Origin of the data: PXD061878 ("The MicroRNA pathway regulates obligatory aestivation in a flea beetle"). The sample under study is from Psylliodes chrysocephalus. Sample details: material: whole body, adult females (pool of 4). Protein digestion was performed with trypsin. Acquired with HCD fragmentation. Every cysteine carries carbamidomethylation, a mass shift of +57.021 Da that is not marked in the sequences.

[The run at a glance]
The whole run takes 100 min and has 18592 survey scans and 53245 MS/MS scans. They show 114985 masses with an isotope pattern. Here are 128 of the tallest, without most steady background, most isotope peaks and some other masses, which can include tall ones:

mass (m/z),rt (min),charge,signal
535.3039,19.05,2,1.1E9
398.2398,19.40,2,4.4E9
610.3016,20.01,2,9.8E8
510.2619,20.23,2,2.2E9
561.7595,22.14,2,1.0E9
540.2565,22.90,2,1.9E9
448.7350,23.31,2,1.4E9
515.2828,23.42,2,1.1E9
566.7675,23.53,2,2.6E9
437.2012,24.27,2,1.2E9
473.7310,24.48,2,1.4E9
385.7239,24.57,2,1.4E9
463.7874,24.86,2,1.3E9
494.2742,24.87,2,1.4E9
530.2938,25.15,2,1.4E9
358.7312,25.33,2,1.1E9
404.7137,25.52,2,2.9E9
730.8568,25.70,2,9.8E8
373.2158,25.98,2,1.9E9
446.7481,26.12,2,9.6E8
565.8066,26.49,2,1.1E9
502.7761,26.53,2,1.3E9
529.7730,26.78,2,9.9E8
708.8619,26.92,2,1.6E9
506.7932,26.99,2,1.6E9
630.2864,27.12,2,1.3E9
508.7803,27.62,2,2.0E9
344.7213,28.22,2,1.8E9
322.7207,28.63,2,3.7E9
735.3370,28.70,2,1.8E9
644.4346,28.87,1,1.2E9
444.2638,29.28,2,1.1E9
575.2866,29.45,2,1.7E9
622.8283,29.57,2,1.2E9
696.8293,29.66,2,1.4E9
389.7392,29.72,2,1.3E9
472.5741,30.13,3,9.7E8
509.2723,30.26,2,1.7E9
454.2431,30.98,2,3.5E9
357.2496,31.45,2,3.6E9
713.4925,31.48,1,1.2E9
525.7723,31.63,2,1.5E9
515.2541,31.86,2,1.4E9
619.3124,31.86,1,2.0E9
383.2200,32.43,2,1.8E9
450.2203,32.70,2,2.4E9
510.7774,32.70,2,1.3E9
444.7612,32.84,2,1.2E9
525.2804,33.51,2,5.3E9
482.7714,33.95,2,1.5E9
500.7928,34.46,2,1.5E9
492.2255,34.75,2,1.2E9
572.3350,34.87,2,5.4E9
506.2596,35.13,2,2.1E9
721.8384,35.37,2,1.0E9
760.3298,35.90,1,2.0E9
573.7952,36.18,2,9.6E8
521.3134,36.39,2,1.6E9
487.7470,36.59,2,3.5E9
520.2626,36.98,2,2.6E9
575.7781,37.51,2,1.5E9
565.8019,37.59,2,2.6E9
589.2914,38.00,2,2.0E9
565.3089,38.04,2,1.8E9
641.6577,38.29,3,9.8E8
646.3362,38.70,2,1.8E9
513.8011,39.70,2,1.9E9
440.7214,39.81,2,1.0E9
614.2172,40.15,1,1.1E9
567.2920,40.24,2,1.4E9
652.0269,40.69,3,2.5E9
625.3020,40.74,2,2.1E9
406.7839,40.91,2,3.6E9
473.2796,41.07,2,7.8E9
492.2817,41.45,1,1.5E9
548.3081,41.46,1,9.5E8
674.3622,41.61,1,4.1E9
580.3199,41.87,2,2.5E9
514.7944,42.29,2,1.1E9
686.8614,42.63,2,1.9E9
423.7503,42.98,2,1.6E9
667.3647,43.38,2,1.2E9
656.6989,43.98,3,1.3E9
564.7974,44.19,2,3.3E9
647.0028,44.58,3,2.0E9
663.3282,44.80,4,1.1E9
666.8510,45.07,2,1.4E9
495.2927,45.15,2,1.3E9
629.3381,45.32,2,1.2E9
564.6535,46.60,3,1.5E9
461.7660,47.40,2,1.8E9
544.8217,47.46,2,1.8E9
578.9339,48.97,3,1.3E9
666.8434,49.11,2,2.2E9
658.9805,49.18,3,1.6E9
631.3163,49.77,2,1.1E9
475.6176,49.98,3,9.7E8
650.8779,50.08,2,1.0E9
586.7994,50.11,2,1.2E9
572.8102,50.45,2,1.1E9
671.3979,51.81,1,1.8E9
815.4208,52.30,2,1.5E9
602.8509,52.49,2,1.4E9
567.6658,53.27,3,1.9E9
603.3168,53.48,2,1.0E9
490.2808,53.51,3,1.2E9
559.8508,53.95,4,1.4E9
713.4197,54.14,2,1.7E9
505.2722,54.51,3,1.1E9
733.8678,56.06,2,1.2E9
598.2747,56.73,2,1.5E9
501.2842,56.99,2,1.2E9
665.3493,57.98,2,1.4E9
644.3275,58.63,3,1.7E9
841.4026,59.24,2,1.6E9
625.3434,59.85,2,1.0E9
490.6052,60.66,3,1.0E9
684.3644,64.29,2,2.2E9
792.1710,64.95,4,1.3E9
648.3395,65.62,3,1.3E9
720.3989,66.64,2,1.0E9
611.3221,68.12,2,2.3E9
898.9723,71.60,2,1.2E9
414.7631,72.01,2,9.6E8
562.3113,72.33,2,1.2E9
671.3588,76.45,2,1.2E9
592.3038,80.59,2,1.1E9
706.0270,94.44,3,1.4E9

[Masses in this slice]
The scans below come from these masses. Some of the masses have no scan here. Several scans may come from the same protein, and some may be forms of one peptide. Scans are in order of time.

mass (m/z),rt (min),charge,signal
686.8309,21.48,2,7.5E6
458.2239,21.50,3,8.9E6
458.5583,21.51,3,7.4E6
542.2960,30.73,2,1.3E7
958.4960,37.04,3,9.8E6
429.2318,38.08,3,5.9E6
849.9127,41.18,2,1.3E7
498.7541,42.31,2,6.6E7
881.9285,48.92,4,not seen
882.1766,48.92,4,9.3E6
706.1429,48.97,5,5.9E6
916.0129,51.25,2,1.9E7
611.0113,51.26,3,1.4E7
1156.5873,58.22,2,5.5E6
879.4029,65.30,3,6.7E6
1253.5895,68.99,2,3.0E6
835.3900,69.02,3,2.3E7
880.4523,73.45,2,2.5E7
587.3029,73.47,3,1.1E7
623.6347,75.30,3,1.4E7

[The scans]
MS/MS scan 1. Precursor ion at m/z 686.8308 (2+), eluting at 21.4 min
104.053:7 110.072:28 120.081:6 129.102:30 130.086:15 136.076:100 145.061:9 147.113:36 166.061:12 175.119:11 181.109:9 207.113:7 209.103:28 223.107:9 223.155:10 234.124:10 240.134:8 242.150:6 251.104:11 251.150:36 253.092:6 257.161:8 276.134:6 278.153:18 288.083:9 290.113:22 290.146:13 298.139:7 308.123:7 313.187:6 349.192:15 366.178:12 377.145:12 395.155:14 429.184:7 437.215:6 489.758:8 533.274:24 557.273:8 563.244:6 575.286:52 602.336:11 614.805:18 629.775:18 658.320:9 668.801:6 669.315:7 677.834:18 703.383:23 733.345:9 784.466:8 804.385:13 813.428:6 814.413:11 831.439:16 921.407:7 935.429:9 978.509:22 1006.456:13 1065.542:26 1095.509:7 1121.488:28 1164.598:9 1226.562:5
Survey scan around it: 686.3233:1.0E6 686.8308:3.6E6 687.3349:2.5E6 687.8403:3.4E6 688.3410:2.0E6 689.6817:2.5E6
Call: GSYSFQKPEAMK
ID confidence: 0.99
Protein: Amine oxidase (PSYICH_LOCUS12640, A0A9P0GFJ3)
Ions assigned: 136.076 = Imm-Y, 575.286 = y5, 147.113 = y1, 129.102 = y1-H2O, 1065.542 = y9, 533.274 = y9++, 703.383 = y6, 978.509 = y8, 290.113 = b3-H2O, 278.153 = y2, 614.805 = y10++, 831.439 = y7, 130.086 = y1-NH3, 349.192 = y3, 395.155 = b4, 1006.456 = b9-H2O, 377.145 = b4-H2O, 814.413 = y7-NH3, 251.104 = int. SY, 145.061 = b2, 223.107 = int. SY-CO, 658.320 = y11++, 489.758 = y8++, 557.273 = y5-H2O, 257.161 = int. QK, 429.184 = int. PEAM, 298.139 = int. PEA, 308.123 = b3, 1095.509 = b10, 104.053 = Imm-M, 120.081 = Imm-F, 813.428 = y7-H2O, 276.134 = int. FQ, 1226.562 = b11

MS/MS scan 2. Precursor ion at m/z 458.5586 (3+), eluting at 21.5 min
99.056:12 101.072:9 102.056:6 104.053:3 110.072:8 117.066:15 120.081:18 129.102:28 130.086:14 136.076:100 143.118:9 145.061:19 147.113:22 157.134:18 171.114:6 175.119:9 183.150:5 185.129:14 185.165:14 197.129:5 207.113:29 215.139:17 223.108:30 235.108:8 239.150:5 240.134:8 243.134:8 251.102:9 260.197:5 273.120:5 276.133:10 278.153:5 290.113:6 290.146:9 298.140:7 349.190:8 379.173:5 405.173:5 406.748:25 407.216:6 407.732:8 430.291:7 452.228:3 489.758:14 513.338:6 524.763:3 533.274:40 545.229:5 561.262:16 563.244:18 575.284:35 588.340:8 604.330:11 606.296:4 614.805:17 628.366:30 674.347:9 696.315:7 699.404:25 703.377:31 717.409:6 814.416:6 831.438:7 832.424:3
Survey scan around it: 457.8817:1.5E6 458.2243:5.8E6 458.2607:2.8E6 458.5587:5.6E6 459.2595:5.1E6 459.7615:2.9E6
Call: GSYSFQKPEAMK with an M+1 precursor
ID confidence: 0.99
Protein: Amine oxidase (PSYICH_LOCUS12640, A0A9P0GFJ3)
Ions assigned: 136.076 = Imm-Y, 533.274 = y9++, 575.284 = y5, 703.377 = y6, 223.108 = int. SY-CO, 207.113 = int. SF-CO, 129.102 = y1-H2O, 147.113 = y1, 145.061 = b2, 120.081 = Imm-F, 614.805 = y10++, 117.066 = a2, 130.086 = y1-NH3, 489.758 = y8++, 276.133 = int. FQ, 251.102 = int. SY, 101.072 = Imm-Q, 235.108 = int. SF, 349.190 = y3, 831.438 = y7, 298.140 = int. PEA, 814.416 = y7-NH3, 407.216 = y7-H2O++, 102.056 = Imm-E, 290.113 = b3-H2O, 278.153 = y2, 606.296 = y10-NH3++, 524.763 = y9-NH3++, 104.053 = Imm-M

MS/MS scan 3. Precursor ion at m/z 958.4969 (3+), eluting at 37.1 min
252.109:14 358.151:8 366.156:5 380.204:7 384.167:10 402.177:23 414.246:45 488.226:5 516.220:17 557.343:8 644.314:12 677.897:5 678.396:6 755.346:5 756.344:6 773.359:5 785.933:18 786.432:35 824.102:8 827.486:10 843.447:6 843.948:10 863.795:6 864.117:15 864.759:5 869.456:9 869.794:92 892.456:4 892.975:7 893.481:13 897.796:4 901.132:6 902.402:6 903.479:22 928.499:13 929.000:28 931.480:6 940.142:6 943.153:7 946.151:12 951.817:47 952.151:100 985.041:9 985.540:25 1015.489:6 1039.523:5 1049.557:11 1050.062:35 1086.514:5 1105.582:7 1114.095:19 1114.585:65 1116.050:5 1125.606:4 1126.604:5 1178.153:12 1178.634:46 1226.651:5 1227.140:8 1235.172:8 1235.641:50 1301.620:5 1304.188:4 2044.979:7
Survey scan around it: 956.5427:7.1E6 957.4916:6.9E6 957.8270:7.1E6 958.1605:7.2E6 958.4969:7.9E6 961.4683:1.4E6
Call: unassigned

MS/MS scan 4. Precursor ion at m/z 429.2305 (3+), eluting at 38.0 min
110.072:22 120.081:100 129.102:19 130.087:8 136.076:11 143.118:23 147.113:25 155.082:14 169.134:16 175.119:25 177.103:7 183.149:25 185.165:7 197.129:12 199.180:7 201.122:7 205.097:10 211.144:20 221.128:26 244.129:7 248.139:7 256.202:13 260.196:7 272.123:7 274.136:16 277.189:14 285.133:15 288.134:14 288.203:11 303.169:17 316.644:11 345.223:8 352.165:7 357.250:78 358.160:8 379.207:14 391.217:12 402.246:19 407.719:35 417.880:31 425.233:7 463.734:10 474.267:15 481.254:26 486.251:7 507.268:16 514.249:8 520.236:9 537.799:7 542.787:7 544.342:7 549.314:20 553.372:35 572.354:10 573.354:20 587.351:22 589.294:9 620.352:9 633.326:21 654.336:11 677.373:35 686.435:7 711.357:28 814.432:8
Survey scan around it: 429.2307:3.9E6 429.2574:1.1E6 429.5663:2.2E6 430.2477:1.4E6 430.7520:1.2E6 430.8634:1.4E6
Call: NPLFHGAFNLR
ID confidence: 0.99
Protein: Acyl-CoA dehydrogenase family member 9, mitochondrial (PSYICH_LOCUS7643, A0A9P0CQ03)
Ions assigned: 120.081 = Imm-F, 677.373 = y6, 407.719 = y7++, 481.254 = y8++, 175.119 = y1, 110.072 = Imm-H, 549.314 = y4, 402.246 = y3, 391.217 = y10+++, 288.203 = y2, 620.352 = y5, 814.432 = y7, 537.799 = y9++

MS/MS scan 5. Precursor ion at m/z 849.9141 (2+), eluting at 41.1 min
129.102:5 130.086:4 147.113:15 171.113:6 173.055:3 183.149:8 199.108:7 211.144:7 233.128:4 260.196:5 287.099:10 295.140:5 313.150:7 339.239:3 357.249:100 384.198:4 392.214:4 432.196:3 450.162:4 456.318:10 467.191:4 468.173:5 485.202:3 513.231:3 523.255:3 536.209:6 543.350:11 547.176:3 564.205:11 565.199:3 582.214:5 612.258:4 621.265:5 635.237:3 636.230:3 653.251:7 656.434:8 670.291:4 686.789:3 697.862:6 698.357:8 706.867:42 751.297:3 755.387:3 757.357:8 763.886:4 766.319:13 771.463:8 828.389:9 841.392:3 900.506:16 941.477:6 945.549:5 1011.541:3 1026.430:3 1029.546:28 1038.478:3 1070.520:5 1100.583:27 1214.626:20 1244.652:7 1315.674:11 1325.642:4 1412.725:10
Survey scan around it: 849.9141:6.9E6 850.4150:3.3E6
Call: GDNPTNAEEDLSVPIK
ID confidence: 0.99
Protein: Amine oxidase (PSYICH_LOCUS12640, A0A9P0GFJ3)
Ions assigned: 357.249 = y3, 706.867 = y13++, 1029.546 = y9, 1100.583 = y10, 1214.626 = y11, 900.506 = y8, 147.113 = y1, 543.350 = y5, 1315.674 = y12, 456.318 = y4, 287.099 = b3, 1412.725 = y13, 183.149 = int. PI-CO, 656.434 = y6, 698.357 = y13-NH3++, 771.463 = y7, 653.251 = b7-NH3, 313.150 = int. NPT, 211.144 = int. PI, 199.108 = int. PT, 171.113 = int. PT-CO, 697.862 = y13-H2O++, 295.140 = int. NPT-H2O, 468.173 = b5-NH3, 260.196 = y2, 129.102 = y1-H2O, 582.214 = b6-NH3, 130.086 = y1-NH3, 763.886 = y14++, 467.191 = b5-H2O, 485.202 = b5, 841.392 = parent-NH3++, 173.055 = b2, 339.239 = y3-H2O, 1011.541 = y9-H2O, 513.231 = int. PTNAE

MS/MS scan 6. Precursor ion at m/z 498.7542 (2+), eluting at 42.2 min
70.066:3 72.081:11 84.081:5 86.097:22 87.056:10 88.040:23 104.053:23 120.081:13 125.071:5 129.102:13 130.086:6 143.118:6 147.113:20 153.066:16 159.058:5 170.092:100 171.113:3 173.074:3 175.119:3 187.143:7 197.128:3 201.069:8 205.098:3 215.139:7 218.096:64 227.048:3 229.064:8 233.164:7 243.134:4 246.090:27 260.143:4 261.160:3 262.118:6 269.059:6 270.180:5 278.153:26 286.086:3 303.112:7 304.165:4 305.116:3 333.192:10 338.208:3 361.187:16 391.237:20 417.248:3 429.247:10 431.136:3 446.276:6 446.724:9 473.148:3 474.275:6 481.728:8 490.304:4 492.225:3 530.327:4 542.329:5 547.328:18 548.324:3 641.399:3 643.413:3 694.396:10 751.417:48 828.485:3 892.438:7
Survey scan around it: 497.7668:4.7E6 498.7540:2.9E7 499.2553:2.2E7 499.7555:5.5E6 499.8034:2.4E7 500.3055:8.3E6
Call: NMGFGVIMK
ID confidence: 0.99
Protein: Amine oxidase (PSYICH_LOCUS12640, A0A9P0GFJ3)
Ions assigned: 218.096 = a2, 751.417 = y7, 246.090 = b2, 278.153 = y2, 104.053 = Imm-M, 86.097 = Imm-L/I, 391.237 = y3, 147.113 = y1, 547.328 = y5, 361.187 = int. GFGV, 129.102 = y1-H2O, 120.081 = Imm-F, 72.081 = Imm-V, 87.056 = a1, 694.396 = y6, 229.064 = b2-NH3, 303.112 = b3, 262.118 = int. GFG, 130.086 = y1-NH3, 270.180 = int. GVI, 84.081 = Imm-K-NH3, 490.304 = y4, 260.143 = y2-H2O, 304.165 = int. FGV, 417.248 = int. FGVI, 205.098 = int. GF, 286.086 = b3-NH3

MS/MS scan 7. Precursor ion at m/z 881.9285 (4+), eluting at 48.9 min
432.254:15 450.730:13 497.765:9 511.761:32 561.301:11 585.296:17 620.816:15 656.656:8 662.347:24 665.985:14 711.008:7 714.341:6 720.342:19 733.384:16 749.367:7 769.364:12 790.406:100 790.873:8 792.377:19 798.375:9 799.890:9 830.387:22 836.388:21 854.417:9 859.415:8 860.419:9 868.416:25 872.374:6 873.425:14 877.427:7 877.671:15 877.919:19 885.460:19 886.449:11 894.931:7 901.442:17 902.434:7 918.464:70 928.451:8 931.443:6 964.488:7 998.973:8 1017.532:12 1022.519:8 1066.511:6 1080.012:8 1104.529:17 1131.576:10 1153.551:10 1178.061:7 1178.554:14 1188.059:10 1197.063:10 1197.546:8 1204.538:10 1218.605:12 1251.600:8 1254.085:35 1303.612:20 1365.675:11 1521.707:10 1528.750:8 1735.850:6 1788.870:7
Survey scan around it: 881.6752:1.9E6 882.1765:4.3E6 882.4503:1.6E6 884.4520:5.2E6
Call: NVDGRPFVHFAGEATHPYYFSNVQGATESGLR with an M+1 precursor
ID confidence: 0.99
Protein: Amine oxidase (PSYICH_LOCUS12640, A0A9P0GFJ3)
Ions assigned: 790.406 = y8, 918.464 = y9, 1254.085 = b22++, 511.761 = b9++, 868.416 = b16++, 662.347 = y6, 836.388 = b22+++, 1303.612 = b23++, 885.460 = b8, 877.919 = parent-NH3++++ iso2, 720.342 = b19+++, 901.442 = y9-NH3, 585.296 = b10++, 733.384 = y7, 877.671 = parent-NH3++++ iso1, 620.816 = b11++, 432.254 = y4, 665.985 = b18+++, 1178.554 = y22++ iso1, 450.730 = y9-H2O++, 1218.605 = y12, 769.364 = b20+++, 1017.532 = y10, 561.301 = y5, 1365.675 = y13, 1197.063 = b21++, 1188.059 = b21-H2O++, 1131.576 = y11, 1153.551 = b20++, 798.375 = b21+++, 799.890 = b15++, 1080.012 = b19++, 1251.600 = y23++, 1528.750 = y14, 1022.519 = b9, 859.415 = b16-H2O++, 877.427 = parent-NH3++++, 894.931 = y16++, 1788.870 = y16, 1178.061 = y22++, 749.367 = b14++, 1735.850 = b16

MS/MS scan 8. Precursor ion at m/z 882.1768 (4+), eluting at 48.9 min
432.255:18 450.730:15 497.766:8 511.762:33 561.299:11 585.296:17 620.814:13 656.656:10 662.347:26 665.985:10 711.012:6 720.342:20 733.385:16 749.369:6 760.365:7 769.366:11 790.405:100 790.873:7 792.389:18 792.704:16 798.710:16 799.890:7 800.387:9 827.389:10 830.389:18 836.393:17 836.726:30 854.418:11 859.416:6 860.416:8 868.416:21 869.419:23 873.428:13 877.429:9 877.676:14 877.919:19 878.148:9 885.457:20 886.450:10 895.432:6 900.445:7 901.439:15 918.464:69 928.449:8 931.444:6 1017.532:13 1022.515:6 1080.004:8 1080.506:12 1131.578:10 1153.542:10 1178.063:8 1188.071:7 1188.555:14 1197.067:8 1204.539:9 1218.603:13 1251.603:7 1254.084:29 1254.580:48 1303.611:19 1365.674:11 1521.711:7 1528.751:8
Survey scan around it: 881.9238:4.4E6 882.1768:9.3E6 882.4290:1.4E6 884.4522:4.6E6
Call: NVDGRPFVHFAGEATHPYYFSNVQGATESGLR with an M+2 precursor
ID confidence: 0.99
Protein: Amine oxidase (PSYICH_LOCUS12640, A0A9P0GFJ3)
Ions assigned: 790.405 = y8, 918.464 = y9, 1254.580 = b22++ iso1, 511.762 = b9++, 836.726 = b22+++ iso1, 1254.084 = b22++, 662.347 = y6, 869.419 = b23+++, 868.416 = b16++, 885.457 = b8, 720.342 = b19+++, 1303.611 = b23++, 877.919 = parent-NH3++++ iso2, 432.255 = y4, 585.296 = b10++, 836.393 = b22+++, 733.385 = y7, 450.730 = y9-H2O++, 901.439 = y9-NH3, 877.676 = parent-NH3++++ iso1, 1188.555 = b21-NH3++, 1017.532 = y10, 620.814 = b11++, 1218.603 = y12, 1080.506 = b19++ iso1, 561.299 = y5, 1365.674 = y13, 769.366 = b20+++, 1153.542 = b20++, 1131.578 = y11, 665.985 = b18+++, 877.429 = parent-NH3++++, 800.387 = b15++ iso1, 1528.751 = y14, 1178.063 = y22++, 1080.004 = b19++, 1197.067 = b21++, 1251.603 = y23++, 799.890 = b15++, 790.873 = b15-H2O++, 900.445 = y9-H2O, 1188.071 = b21-H2O++, 859.416 = b16-H2O++, 1022.515 = b9, 749.369 = b14++

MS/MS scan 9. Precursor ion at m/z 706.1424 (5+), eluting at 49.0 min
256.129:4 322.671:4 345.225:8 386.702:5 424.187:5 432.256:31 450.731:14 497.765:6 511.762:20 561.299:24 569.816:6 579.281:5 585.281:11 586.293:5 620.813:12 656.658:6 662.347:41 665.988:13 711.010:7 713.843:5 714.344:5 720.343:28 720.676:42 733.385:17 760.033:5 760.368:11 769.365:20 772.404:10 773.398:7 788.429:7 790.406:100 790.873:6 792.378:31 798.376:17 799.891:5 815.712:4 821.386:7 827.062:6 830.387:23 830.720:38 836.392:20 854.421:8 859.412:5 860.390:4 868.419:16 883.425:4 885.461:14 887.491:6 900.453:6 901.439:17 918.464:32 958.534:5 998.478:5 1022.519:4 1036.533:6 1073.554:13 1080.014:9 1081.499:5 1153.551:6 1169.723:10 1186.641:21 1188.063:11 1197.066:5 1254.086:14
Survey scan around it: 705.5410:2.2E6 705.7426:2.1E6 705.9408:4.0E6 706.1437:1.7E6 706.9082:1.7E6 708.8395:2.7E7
Call: NVDGRPFVHFAGEATHPYYFSNVQGATESGLR with an M+3 precursor
ID confidence: 0.98
Protein: Amine oxidase (PSYICH_LOCUS12640, A0A9P0GFJ3)
Ions assigned: 790.406 = y8, 720.676 = b19+++ iso1, 662.347 = y6, 918.464 = y9, 432.256 = y4, 720.343 = b19+++, 561.299 = y5, 769.365 = b20+++, 511.762 = b9++, 836.392 = b22+++, 901.439 = y9-NH3, 798.376 = b21+++, 733.385 = y7, 868.419 = b16++, 885.461 = b8, 450.731 = y9-H2O++, 1254.086 = b22++, 665.988 = b18+++, 620.813 = b11++, 1188.063 = b21-H2O++, 772.404 = y8-H2O, 1080.014 = b19++, 345.225 = y3, 900.453 = y9-H2O, 1153.551 = b20++, 579.281 = b16+++, 714.344 = b13++ iso1, 1197.066 = b21++, 859.412 = b16-H2O++, 424.187 = int. PYY, 799.891 = b15++, 386.702 = y8-H2O++, 998.478 = b18++, 713.843 = b13++, 322.671 = y6-H2O++, 1022.519 = b9

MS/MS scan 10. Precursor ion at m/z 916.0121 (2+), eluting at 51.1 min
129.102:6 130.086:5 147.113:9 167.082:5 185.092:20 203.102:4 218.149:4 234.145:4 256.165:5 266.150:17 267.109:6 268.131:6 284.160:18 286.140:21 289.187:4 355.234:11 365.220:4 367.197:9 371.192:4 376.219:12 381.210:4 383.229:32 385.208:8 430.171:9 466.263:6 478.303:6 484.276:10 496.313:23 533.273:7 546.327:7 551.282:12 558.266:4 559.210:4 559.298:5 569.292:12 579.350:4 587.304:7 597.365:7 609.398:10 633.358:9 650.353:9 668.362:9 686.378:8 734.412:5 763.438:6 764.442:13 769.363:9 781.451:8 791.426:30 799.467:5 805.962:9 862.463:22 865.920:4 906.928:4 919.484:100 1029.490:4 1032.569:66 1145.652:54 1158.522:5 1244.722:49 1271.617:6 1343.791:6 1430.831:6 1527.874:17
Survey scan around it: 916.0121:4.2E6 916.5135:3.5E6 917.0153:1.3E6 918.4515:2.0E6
Call: TTTPSVVIIGAGTSGLSAAK
ID confidence: 0.99
Protein: Amine oxidase (PSYICH_LOCUS12640, A0A9P0GFJ3)
Ions assigned: 919.484 = y11, 1032.569 = y12, 1145.652 = y13, 1244.722 = y14, 383.229 = int. PSVV, 791.426 = y9, 496.313 = int. PSVVI, 862.463 = y10, 286.140 = b3-H2O, 185.092 = b2-H2O, 284.160 = int. PSV, 266.150 = int. PSV-H2O, 1527.874 = y17, 764.442 = y17++, 376.219 = y4, 569.292 = b6-H2O, 355.234 = int. IIGA, 609.398 = int. PSVVII, 668.362 = b7-H2O, 805.962 = y18-H2O++, 147.113 = y1, 633.358 = y7, 781.451 = b8-H2O, 385.208 = int. TPSV, 686.378 = b7, 587.304 = b6, 546.327 = y6, 1343.791 = y15, 1430.831 = y16, 129.102 = y1-H2O, 734.412 = y8, 130.086 = y1-NH3, 218.149 = y2, 203.102 = b2, 289.187 = y3

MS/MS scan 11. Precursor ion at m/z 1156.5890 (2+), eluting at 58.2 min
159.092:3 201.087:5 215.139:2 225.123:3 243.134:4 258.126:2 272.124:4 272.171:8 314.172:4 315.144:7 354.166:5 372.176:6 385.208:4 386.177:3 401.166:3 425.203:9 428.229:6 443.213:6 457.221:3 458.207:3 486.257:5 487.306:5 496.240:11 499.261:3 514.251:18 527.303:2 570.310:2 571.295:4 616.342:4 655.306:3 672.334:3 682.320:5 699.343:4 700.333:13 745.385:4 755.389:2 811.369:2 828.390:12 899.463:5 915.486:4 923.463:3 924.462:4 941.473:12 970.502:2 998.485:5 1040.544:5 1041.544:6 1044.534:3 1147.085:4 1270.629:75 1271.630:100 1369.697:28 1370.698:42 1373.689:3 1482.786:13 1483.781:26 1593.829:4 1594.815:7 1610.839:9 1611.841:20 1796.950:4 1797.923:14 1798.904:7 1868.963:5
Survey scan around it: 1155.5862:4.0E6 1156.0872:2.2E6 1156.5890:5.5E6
Call: not identified
Part of the spectrum fits: ELEAAWQIVPEEAVEESKPR, 2+, precursor 1155.58. Ions: 243.134 = b2, 272.171 = y2, 372.176 = b3, 443.213 = b4, 514.251 = b5, 616.342 = y5, 700.333 = b6, 745.385 = y6, 828.390 = b7, 915.486 = y8, 941.473 = b8, 1040.544 = b9, 1044.534 = y9, 1270.629 = y11, 1369.697 = y12, 1482.786 = y13, 1610.839 = y14

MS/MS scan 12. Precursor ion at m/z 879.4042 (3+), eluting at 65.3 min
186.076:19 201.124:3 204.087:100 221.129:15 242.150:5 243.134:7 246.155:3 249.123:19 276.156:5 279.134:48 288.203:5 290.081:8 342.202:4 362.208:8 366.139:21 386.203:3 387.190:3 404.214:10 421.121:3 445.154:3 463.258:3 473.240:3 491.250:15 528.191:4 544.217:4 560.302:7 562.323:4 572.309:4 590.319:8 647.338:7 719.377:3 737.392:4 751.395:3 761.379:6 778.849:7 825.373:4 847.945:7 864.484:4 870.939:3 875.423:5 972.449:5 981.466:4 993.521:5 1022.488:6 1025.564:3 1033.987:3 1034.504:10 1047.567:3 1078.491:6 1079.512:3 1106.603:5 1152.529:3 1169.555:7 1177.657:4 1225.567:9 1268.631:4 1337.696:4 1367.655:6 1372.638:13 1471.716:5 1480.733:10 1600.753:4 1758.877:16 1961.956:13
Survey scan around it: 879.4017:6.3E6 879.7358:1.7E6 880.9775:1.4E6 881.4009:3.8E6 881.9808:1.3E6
Call: TFLEVFFNNSGVQEK plus an N-glycan near 876 Da; its composition is open, taking the precursor as the M+1 isotope peak
ID confidence: 0.90
Protein: Amine oxidase (PSYICH_LOCUS12640, A0A9P0GFJ3)
Ions assigned: 204.087 = ox HexNAc, 366.139 = ox HexHexNAc, 186.076 = ox HexNAc-H2O, 249.123 = b2, 1758.877 = Y0, 491.250 = b4, 221.129 = a2, 1961.956 = Y1, 404.214 = y3, 590.319 = b5, 362.208 = b3, 1169.555 = y10, 243.134 = int. LE, 560.302 = y5, 647.338 = y6, 761.379 = y7, 1022.488 = y9, 875.423 = y8, 276.156 = y2, 342.202 = int. LEV, 737.392 = b6, 572.309 = b5-H2O, 1268.631 = y11, 981.466 = b8-NH3, 528.191 = ox Hex2HexNAc, 562.323 = a5, 719.377 = b6-H2O, 1152.529 = y10-NH3, 463.258 = a4, 387.190 = y3-NH3, 473.240 = b4-H2O, 386.203 = y3-H2O

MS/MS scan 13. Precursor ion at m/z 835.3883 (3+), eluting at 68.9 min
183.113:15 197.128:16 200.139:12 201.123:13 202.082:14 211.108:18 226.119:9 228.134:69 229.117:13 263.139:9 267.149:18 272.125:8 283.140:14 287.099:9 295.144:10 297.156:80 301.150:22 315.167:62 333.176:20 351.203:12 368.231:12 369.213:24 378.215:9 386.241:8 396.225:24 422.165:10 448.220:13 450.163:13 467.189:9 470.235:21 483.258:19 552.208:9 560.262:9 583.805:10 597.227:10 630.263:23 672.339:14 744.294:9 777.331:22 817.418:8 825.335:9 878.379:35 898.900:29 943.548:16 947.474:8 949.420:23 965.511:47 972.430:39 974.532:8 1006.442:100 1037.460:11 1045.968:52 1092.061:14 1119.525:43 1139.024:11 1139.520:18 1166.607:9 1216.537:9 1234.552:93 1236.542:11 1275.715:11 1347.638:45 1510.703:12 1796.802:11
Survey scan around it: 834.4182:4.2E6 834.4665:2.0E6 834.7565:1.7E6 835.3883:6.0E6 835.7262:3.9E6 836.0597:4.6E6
Call: INSVFFGDNYIDLGATFCHGEK
ID confidence: 0.99
Protein: Amine oxidase (PSYICH_LOCUS12640, A0A9P0GFJ3)
Ions assigned: 1006.442 = y9, 1234.552 = y11, 297.156 = b3-H2O, 228.134 = b2, 315.167 = b3, 1045.968 = y18++, 1347.638 = y12, 1119.525 = y10, 972.430 = y17++, 878.379 = y7, 898.900 = y16++, 396.225 = b4-H2O, 949.420 = y8, 630.263 = y5, 301.150 = int. NSV, 777.331 = y6, 470.235 = y4, 333.176 = y3, 211.108 = b2-NH3, 267.149 = int. FF-CO, 1139.520 = b10-H2O, 202.082 = int. NS, 283.140 = int. NSV-H2O, 201.123 = int. ID-CO, 448.220 = int. NSVF, 229.117 = int. ID, 450.163 = int. GDNY, 200.139 = a2, 1510.703 = y13, 1139.024 = y20++, 1037.460 = y18-NH3++, 1796.802 = y16, 295.144 = int. FF, 287.099 = int. GDN, 467.189 = int. FFGD, 560.262 = y10++, 1216.537 = y11-H2O

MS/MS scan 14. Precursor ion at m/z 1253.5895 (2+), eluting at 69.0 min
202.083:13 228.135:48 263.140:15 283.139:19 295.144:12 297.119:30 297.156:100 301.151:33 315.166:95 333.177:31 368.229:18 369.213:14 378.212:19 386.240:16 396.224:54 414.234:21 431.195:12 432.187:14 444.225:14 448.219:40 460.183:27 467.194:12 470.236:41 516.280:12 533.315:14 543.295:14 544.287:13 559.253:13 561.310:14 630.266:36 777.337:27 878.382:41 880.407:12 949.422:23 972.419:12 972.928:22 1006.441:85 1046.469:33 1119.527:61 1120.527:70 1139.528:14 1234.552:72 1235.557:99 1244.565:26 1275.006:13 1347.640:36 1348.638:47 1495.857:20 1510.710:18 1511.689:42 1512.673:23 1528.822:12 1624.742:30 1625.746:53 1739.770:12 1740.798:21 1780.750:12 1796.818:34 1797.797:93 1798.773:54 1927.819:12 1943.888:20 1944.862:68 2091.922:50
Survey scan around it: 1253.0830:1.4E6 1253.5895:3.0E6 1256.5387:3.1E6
Call: INSVFFGDN[Deamidated]YIDLGATFCHGEK with an M+1 precursor
ID confidence: 0.85
Alternatives: other - 0.15
Protein: Amine oxidase (PSYICH_LOCUS12640, A0A9P0GFJ3)
Ions assigned: 297.156 = b3-H2O, 1235.557 = y11 iso1, 315.166 = b3, 1797.797 = y16, 1006.441 = y9, 1234.552 = y11, 1120.527 = y10 iso1, 1944.862 = y17, 1119.527 = y10, 396.224 = b4-H2O, 1625.746 = y14, 2091.922 = y18, 228.135 = b2, 1348.638 = y12 iso1, 878.382 = y7, 470.236 = y4, 448.219 = int. NSVF, 1347.640 = y12, 630.266 = y5, 301.151 = int. NSV, 1046.469 = y18++, 333.177 = y3, 777.337 = y6, 1244.565 = parent-NH3++, 949.422 = y8, 972.928 = y17++, 414.234 = b4, 283.139 = int. NSV-H2O, 1510.710 = y13, 386.240 = a4, 1139.528 = y20++, 561.310 = b5, 543.295 = b5-H2O, 202.083 = int. NS, 1927.819 = y17-NH3, 295.144 = int. FF, 467.194 = int. FFGD, 1780.750 = y16-NH3

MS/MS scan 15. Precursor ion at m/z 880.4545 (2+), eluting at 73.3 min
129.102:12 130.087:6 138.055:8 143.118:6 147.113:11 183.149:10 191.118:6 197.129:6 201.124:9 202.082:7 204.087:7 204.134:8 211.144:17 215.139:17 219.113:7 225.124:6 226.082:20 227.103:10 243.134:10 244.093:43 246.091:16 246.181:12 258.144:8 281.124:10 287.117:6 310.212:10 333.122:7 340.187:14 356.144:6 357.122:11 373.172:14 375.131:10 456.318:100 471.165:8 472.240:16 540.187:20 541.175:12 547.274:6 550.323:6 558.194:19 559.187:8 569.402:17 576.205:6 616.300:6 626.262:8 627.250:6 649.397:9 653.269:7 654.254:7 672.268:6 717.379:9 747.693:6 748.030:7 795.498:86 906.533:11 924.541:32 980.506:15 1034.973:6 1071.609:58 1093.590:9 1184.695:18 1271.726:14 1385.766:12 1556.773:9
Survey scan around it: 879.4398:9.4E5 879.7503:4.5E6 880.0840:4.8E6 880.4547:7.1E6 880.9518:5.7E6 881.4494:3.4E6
Call: ENMNSLFEPELPLVK
ID confidence: 0.99
Protein: Amine oxidase (PSYICH_LOCUS12640, A0A9P0GFJ3)
Ions assigned: 456.318 = y4, 795.498 = y7, 1071.609 = y9, 244.093 = b2, 924.541 = y8, 226.082 = b2-H2O, 558.194 = b5-H2O, 1184.695 = y10, 569.402 = y5, 211.144 = int. LP, 215.139 = int. EL-CO, 246.091 = int. NM, 1271.726 = y11, 340.187 = int. PEL, 129.102 = y1-H2O, 1385.766 = y12, 246.181 = y2, 357.122 = b3-H2O, 906.533 = y8-H2O, 147.113 = y1, 183.149 = int. LP-CO, 227.103 = int. EP, 243.134 = int. EL, 310.212 = int. PLV, 375.131 = b3, 649.397 = int. PELPLV, 201.124 = int. SL, 559.187 = b5-NH3, 471.165 = b4-H2O, 202.082 = int. NS, 333.122 = int. MNS, 130.087 = y1-NH3, 672.268 = b6-NH3, 225.124 = int. EL-H2O, 356.144 = int. EPE, 576.205 = b5, 550.323 = int. PELPL
Likely interfering peptide: VDTGVVPLFGSNDECTTQGLDDLGK, 3+, precursor 879.75. Ions: 204.134 = y2, 373.172 = b4, 472.240 = b5, 547.274 = y5, 717.379 = y7

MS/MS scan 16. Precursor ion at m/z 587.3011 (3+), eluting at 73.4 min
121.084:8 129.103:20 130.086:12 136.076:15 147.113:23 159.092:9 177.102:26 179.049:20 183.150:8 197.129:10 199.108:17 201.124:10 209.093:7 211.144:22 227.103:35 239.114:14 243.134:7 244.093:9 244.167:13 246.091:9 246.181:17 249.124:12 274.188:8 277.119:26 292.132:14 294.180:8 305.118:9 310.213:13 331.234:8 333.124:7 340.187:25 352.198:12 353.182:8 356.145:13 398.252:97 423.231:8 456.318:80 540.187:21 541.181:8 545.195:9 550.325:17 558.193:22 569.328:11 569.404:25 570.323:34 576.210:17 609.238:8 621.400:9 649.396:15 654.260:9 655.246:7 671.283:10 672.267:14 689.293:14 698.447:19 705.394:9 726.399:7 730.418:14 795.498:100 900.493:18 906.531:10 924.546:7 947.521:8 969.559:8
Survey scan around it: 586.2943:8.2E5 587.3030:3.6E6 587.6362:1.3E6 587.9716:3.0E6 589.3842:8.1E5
Same neutral mass as scan 15, in a different charge state and at about the same time. The peaks in common include scan 15's b2, b5, y1, y2, y4, y5, y7 and y8.
Call: ENMNSLFEPELPLVK
ID confidence: 0.99
Protein: Amine oxidase (PSYICH_LOCUS12640, A0A9P0GFJ3)
Ions assigned: 795.498 = y7, 398.252 = y7++, 456.318 = y4, 227.103 = int. EP, 277.119 = int. FE, 340.187 = int. PEL, 569.404 = y5, 147.113 = y1, 211.144 = int. LP, 558.193 = b5-H2O, 129.103 = y1-H2O, 698.447 = y6, 576.210 = b5, 246.181 = y2, 550.325 = int. PELPL, 199.108 = int. EP-CO, 649.396 = int. PELPLV, 672.267 = b6-NH3, 689.293 = b6, 310.213 = int. PLV, 356.145 = int. EPE, 130.086 = y1-NH3, 249.124 = int. FE-CO, 201.124 = int. SL, 671.283 = b6-H2O, 906.531 = y8-H2O, 246.091 = int. NM, 244.093 = b2, 183.150 = int. LP-CO, 924.546 = y8, 209.093 = int. EP-H2O, 333.124 = int. MNS, 243.134 = int. EL

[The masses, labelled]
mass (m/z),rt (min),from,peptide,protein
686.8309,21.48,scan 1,GSYSFQKPEAMK,Amine oxidase (A0A9P0GFJ3)
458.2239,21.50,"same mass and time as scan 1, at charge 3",GSYSFQKPEAMK,Amine oxidase (A0A9P0GFJ3)
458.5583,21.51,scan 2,GSYSFQKPEAMK with an M+1 precursor,Amine oxidase (A0A9P0GFJ3)
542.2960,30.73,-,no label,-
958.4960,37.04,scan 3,no label,-
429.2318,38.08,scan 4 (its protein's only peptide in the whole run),NPLFHGAFNLR,"Acyl-CoA dehydrogenase family member 9, mitochondrial (A0A9P0CQ03) (rests on one peptide)"
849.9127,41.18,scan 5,GDNPTNAEEDLSVPIK,Amine oxidase (A0A9P0GFJ3)
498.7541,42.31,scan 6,NMGFGVIMK,Amine oxidase (A0A9P0GFJ3)
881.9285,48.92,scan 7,NVDGRPFVHFAGEATHPYYFSNVQGATESGLR with an M+1 precursor,Amine oxidase (A0A9P0GFJ3)
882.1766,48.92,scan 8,NVDGRPFVHFAGEATHPYYFSNVQGATESGLR with an M+2 precursor,Amine oxidase (A0A9P0GFJ3)
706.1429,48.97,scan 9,NVDGRPFVHFAGEATHPYYFSNVQGATESGLR with an M+3 precursor,Amine oxidase (A0A9P0GFJ3)
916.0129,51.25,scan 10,TTTPSVVIIGAGTSGLSAAK,Amine oxidase (A0A9P0GFJ3)
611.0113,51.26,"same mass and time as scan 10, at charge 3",TTTPSVVIIGAGTSGLSAAK,Amine oxidase (A0A9P0GFJ3)
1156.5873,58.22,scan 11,no label,-
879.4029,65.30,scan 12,"TFLEVFFNNSGVQEK carrying about 876 Da of N-glycan of unsettled composition, taking the precursor as the M+1 isotope peak",Amine oxidase (A0A9P0GFJ3)
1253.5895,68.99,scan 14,INSVFFGDN[Deamidated]YIDLGATFCHGEK with an M+1 precursor,Amine oxidase (A0A9P0GFJ3)
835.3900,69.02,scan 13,INSVFFGDNYIDLGATFCHGEK,Amine oxidase (A0A9P0GFJ3)
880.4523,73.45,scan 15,ENMNSLFEPELPLVK,Amine oxidase (A0A9P0GFJ3)
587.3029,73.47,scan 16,ENMNSLFEPELPLVK,Amine oxidase (A0A9P0GFJ3)
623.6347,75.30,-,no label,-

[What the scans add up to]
- Scans 1, 2, 5, 6, 7, 8, 9, 10, 12, 13, 14, 15 and 16: 8 peptides of Amine oxidase (PSYICH_LOCUS12640, A0A9P0GFJ3). These scans cover residues 20-39, 62-83, 215-229, 276-290, 296-304 and 422-481 of its 491 residues.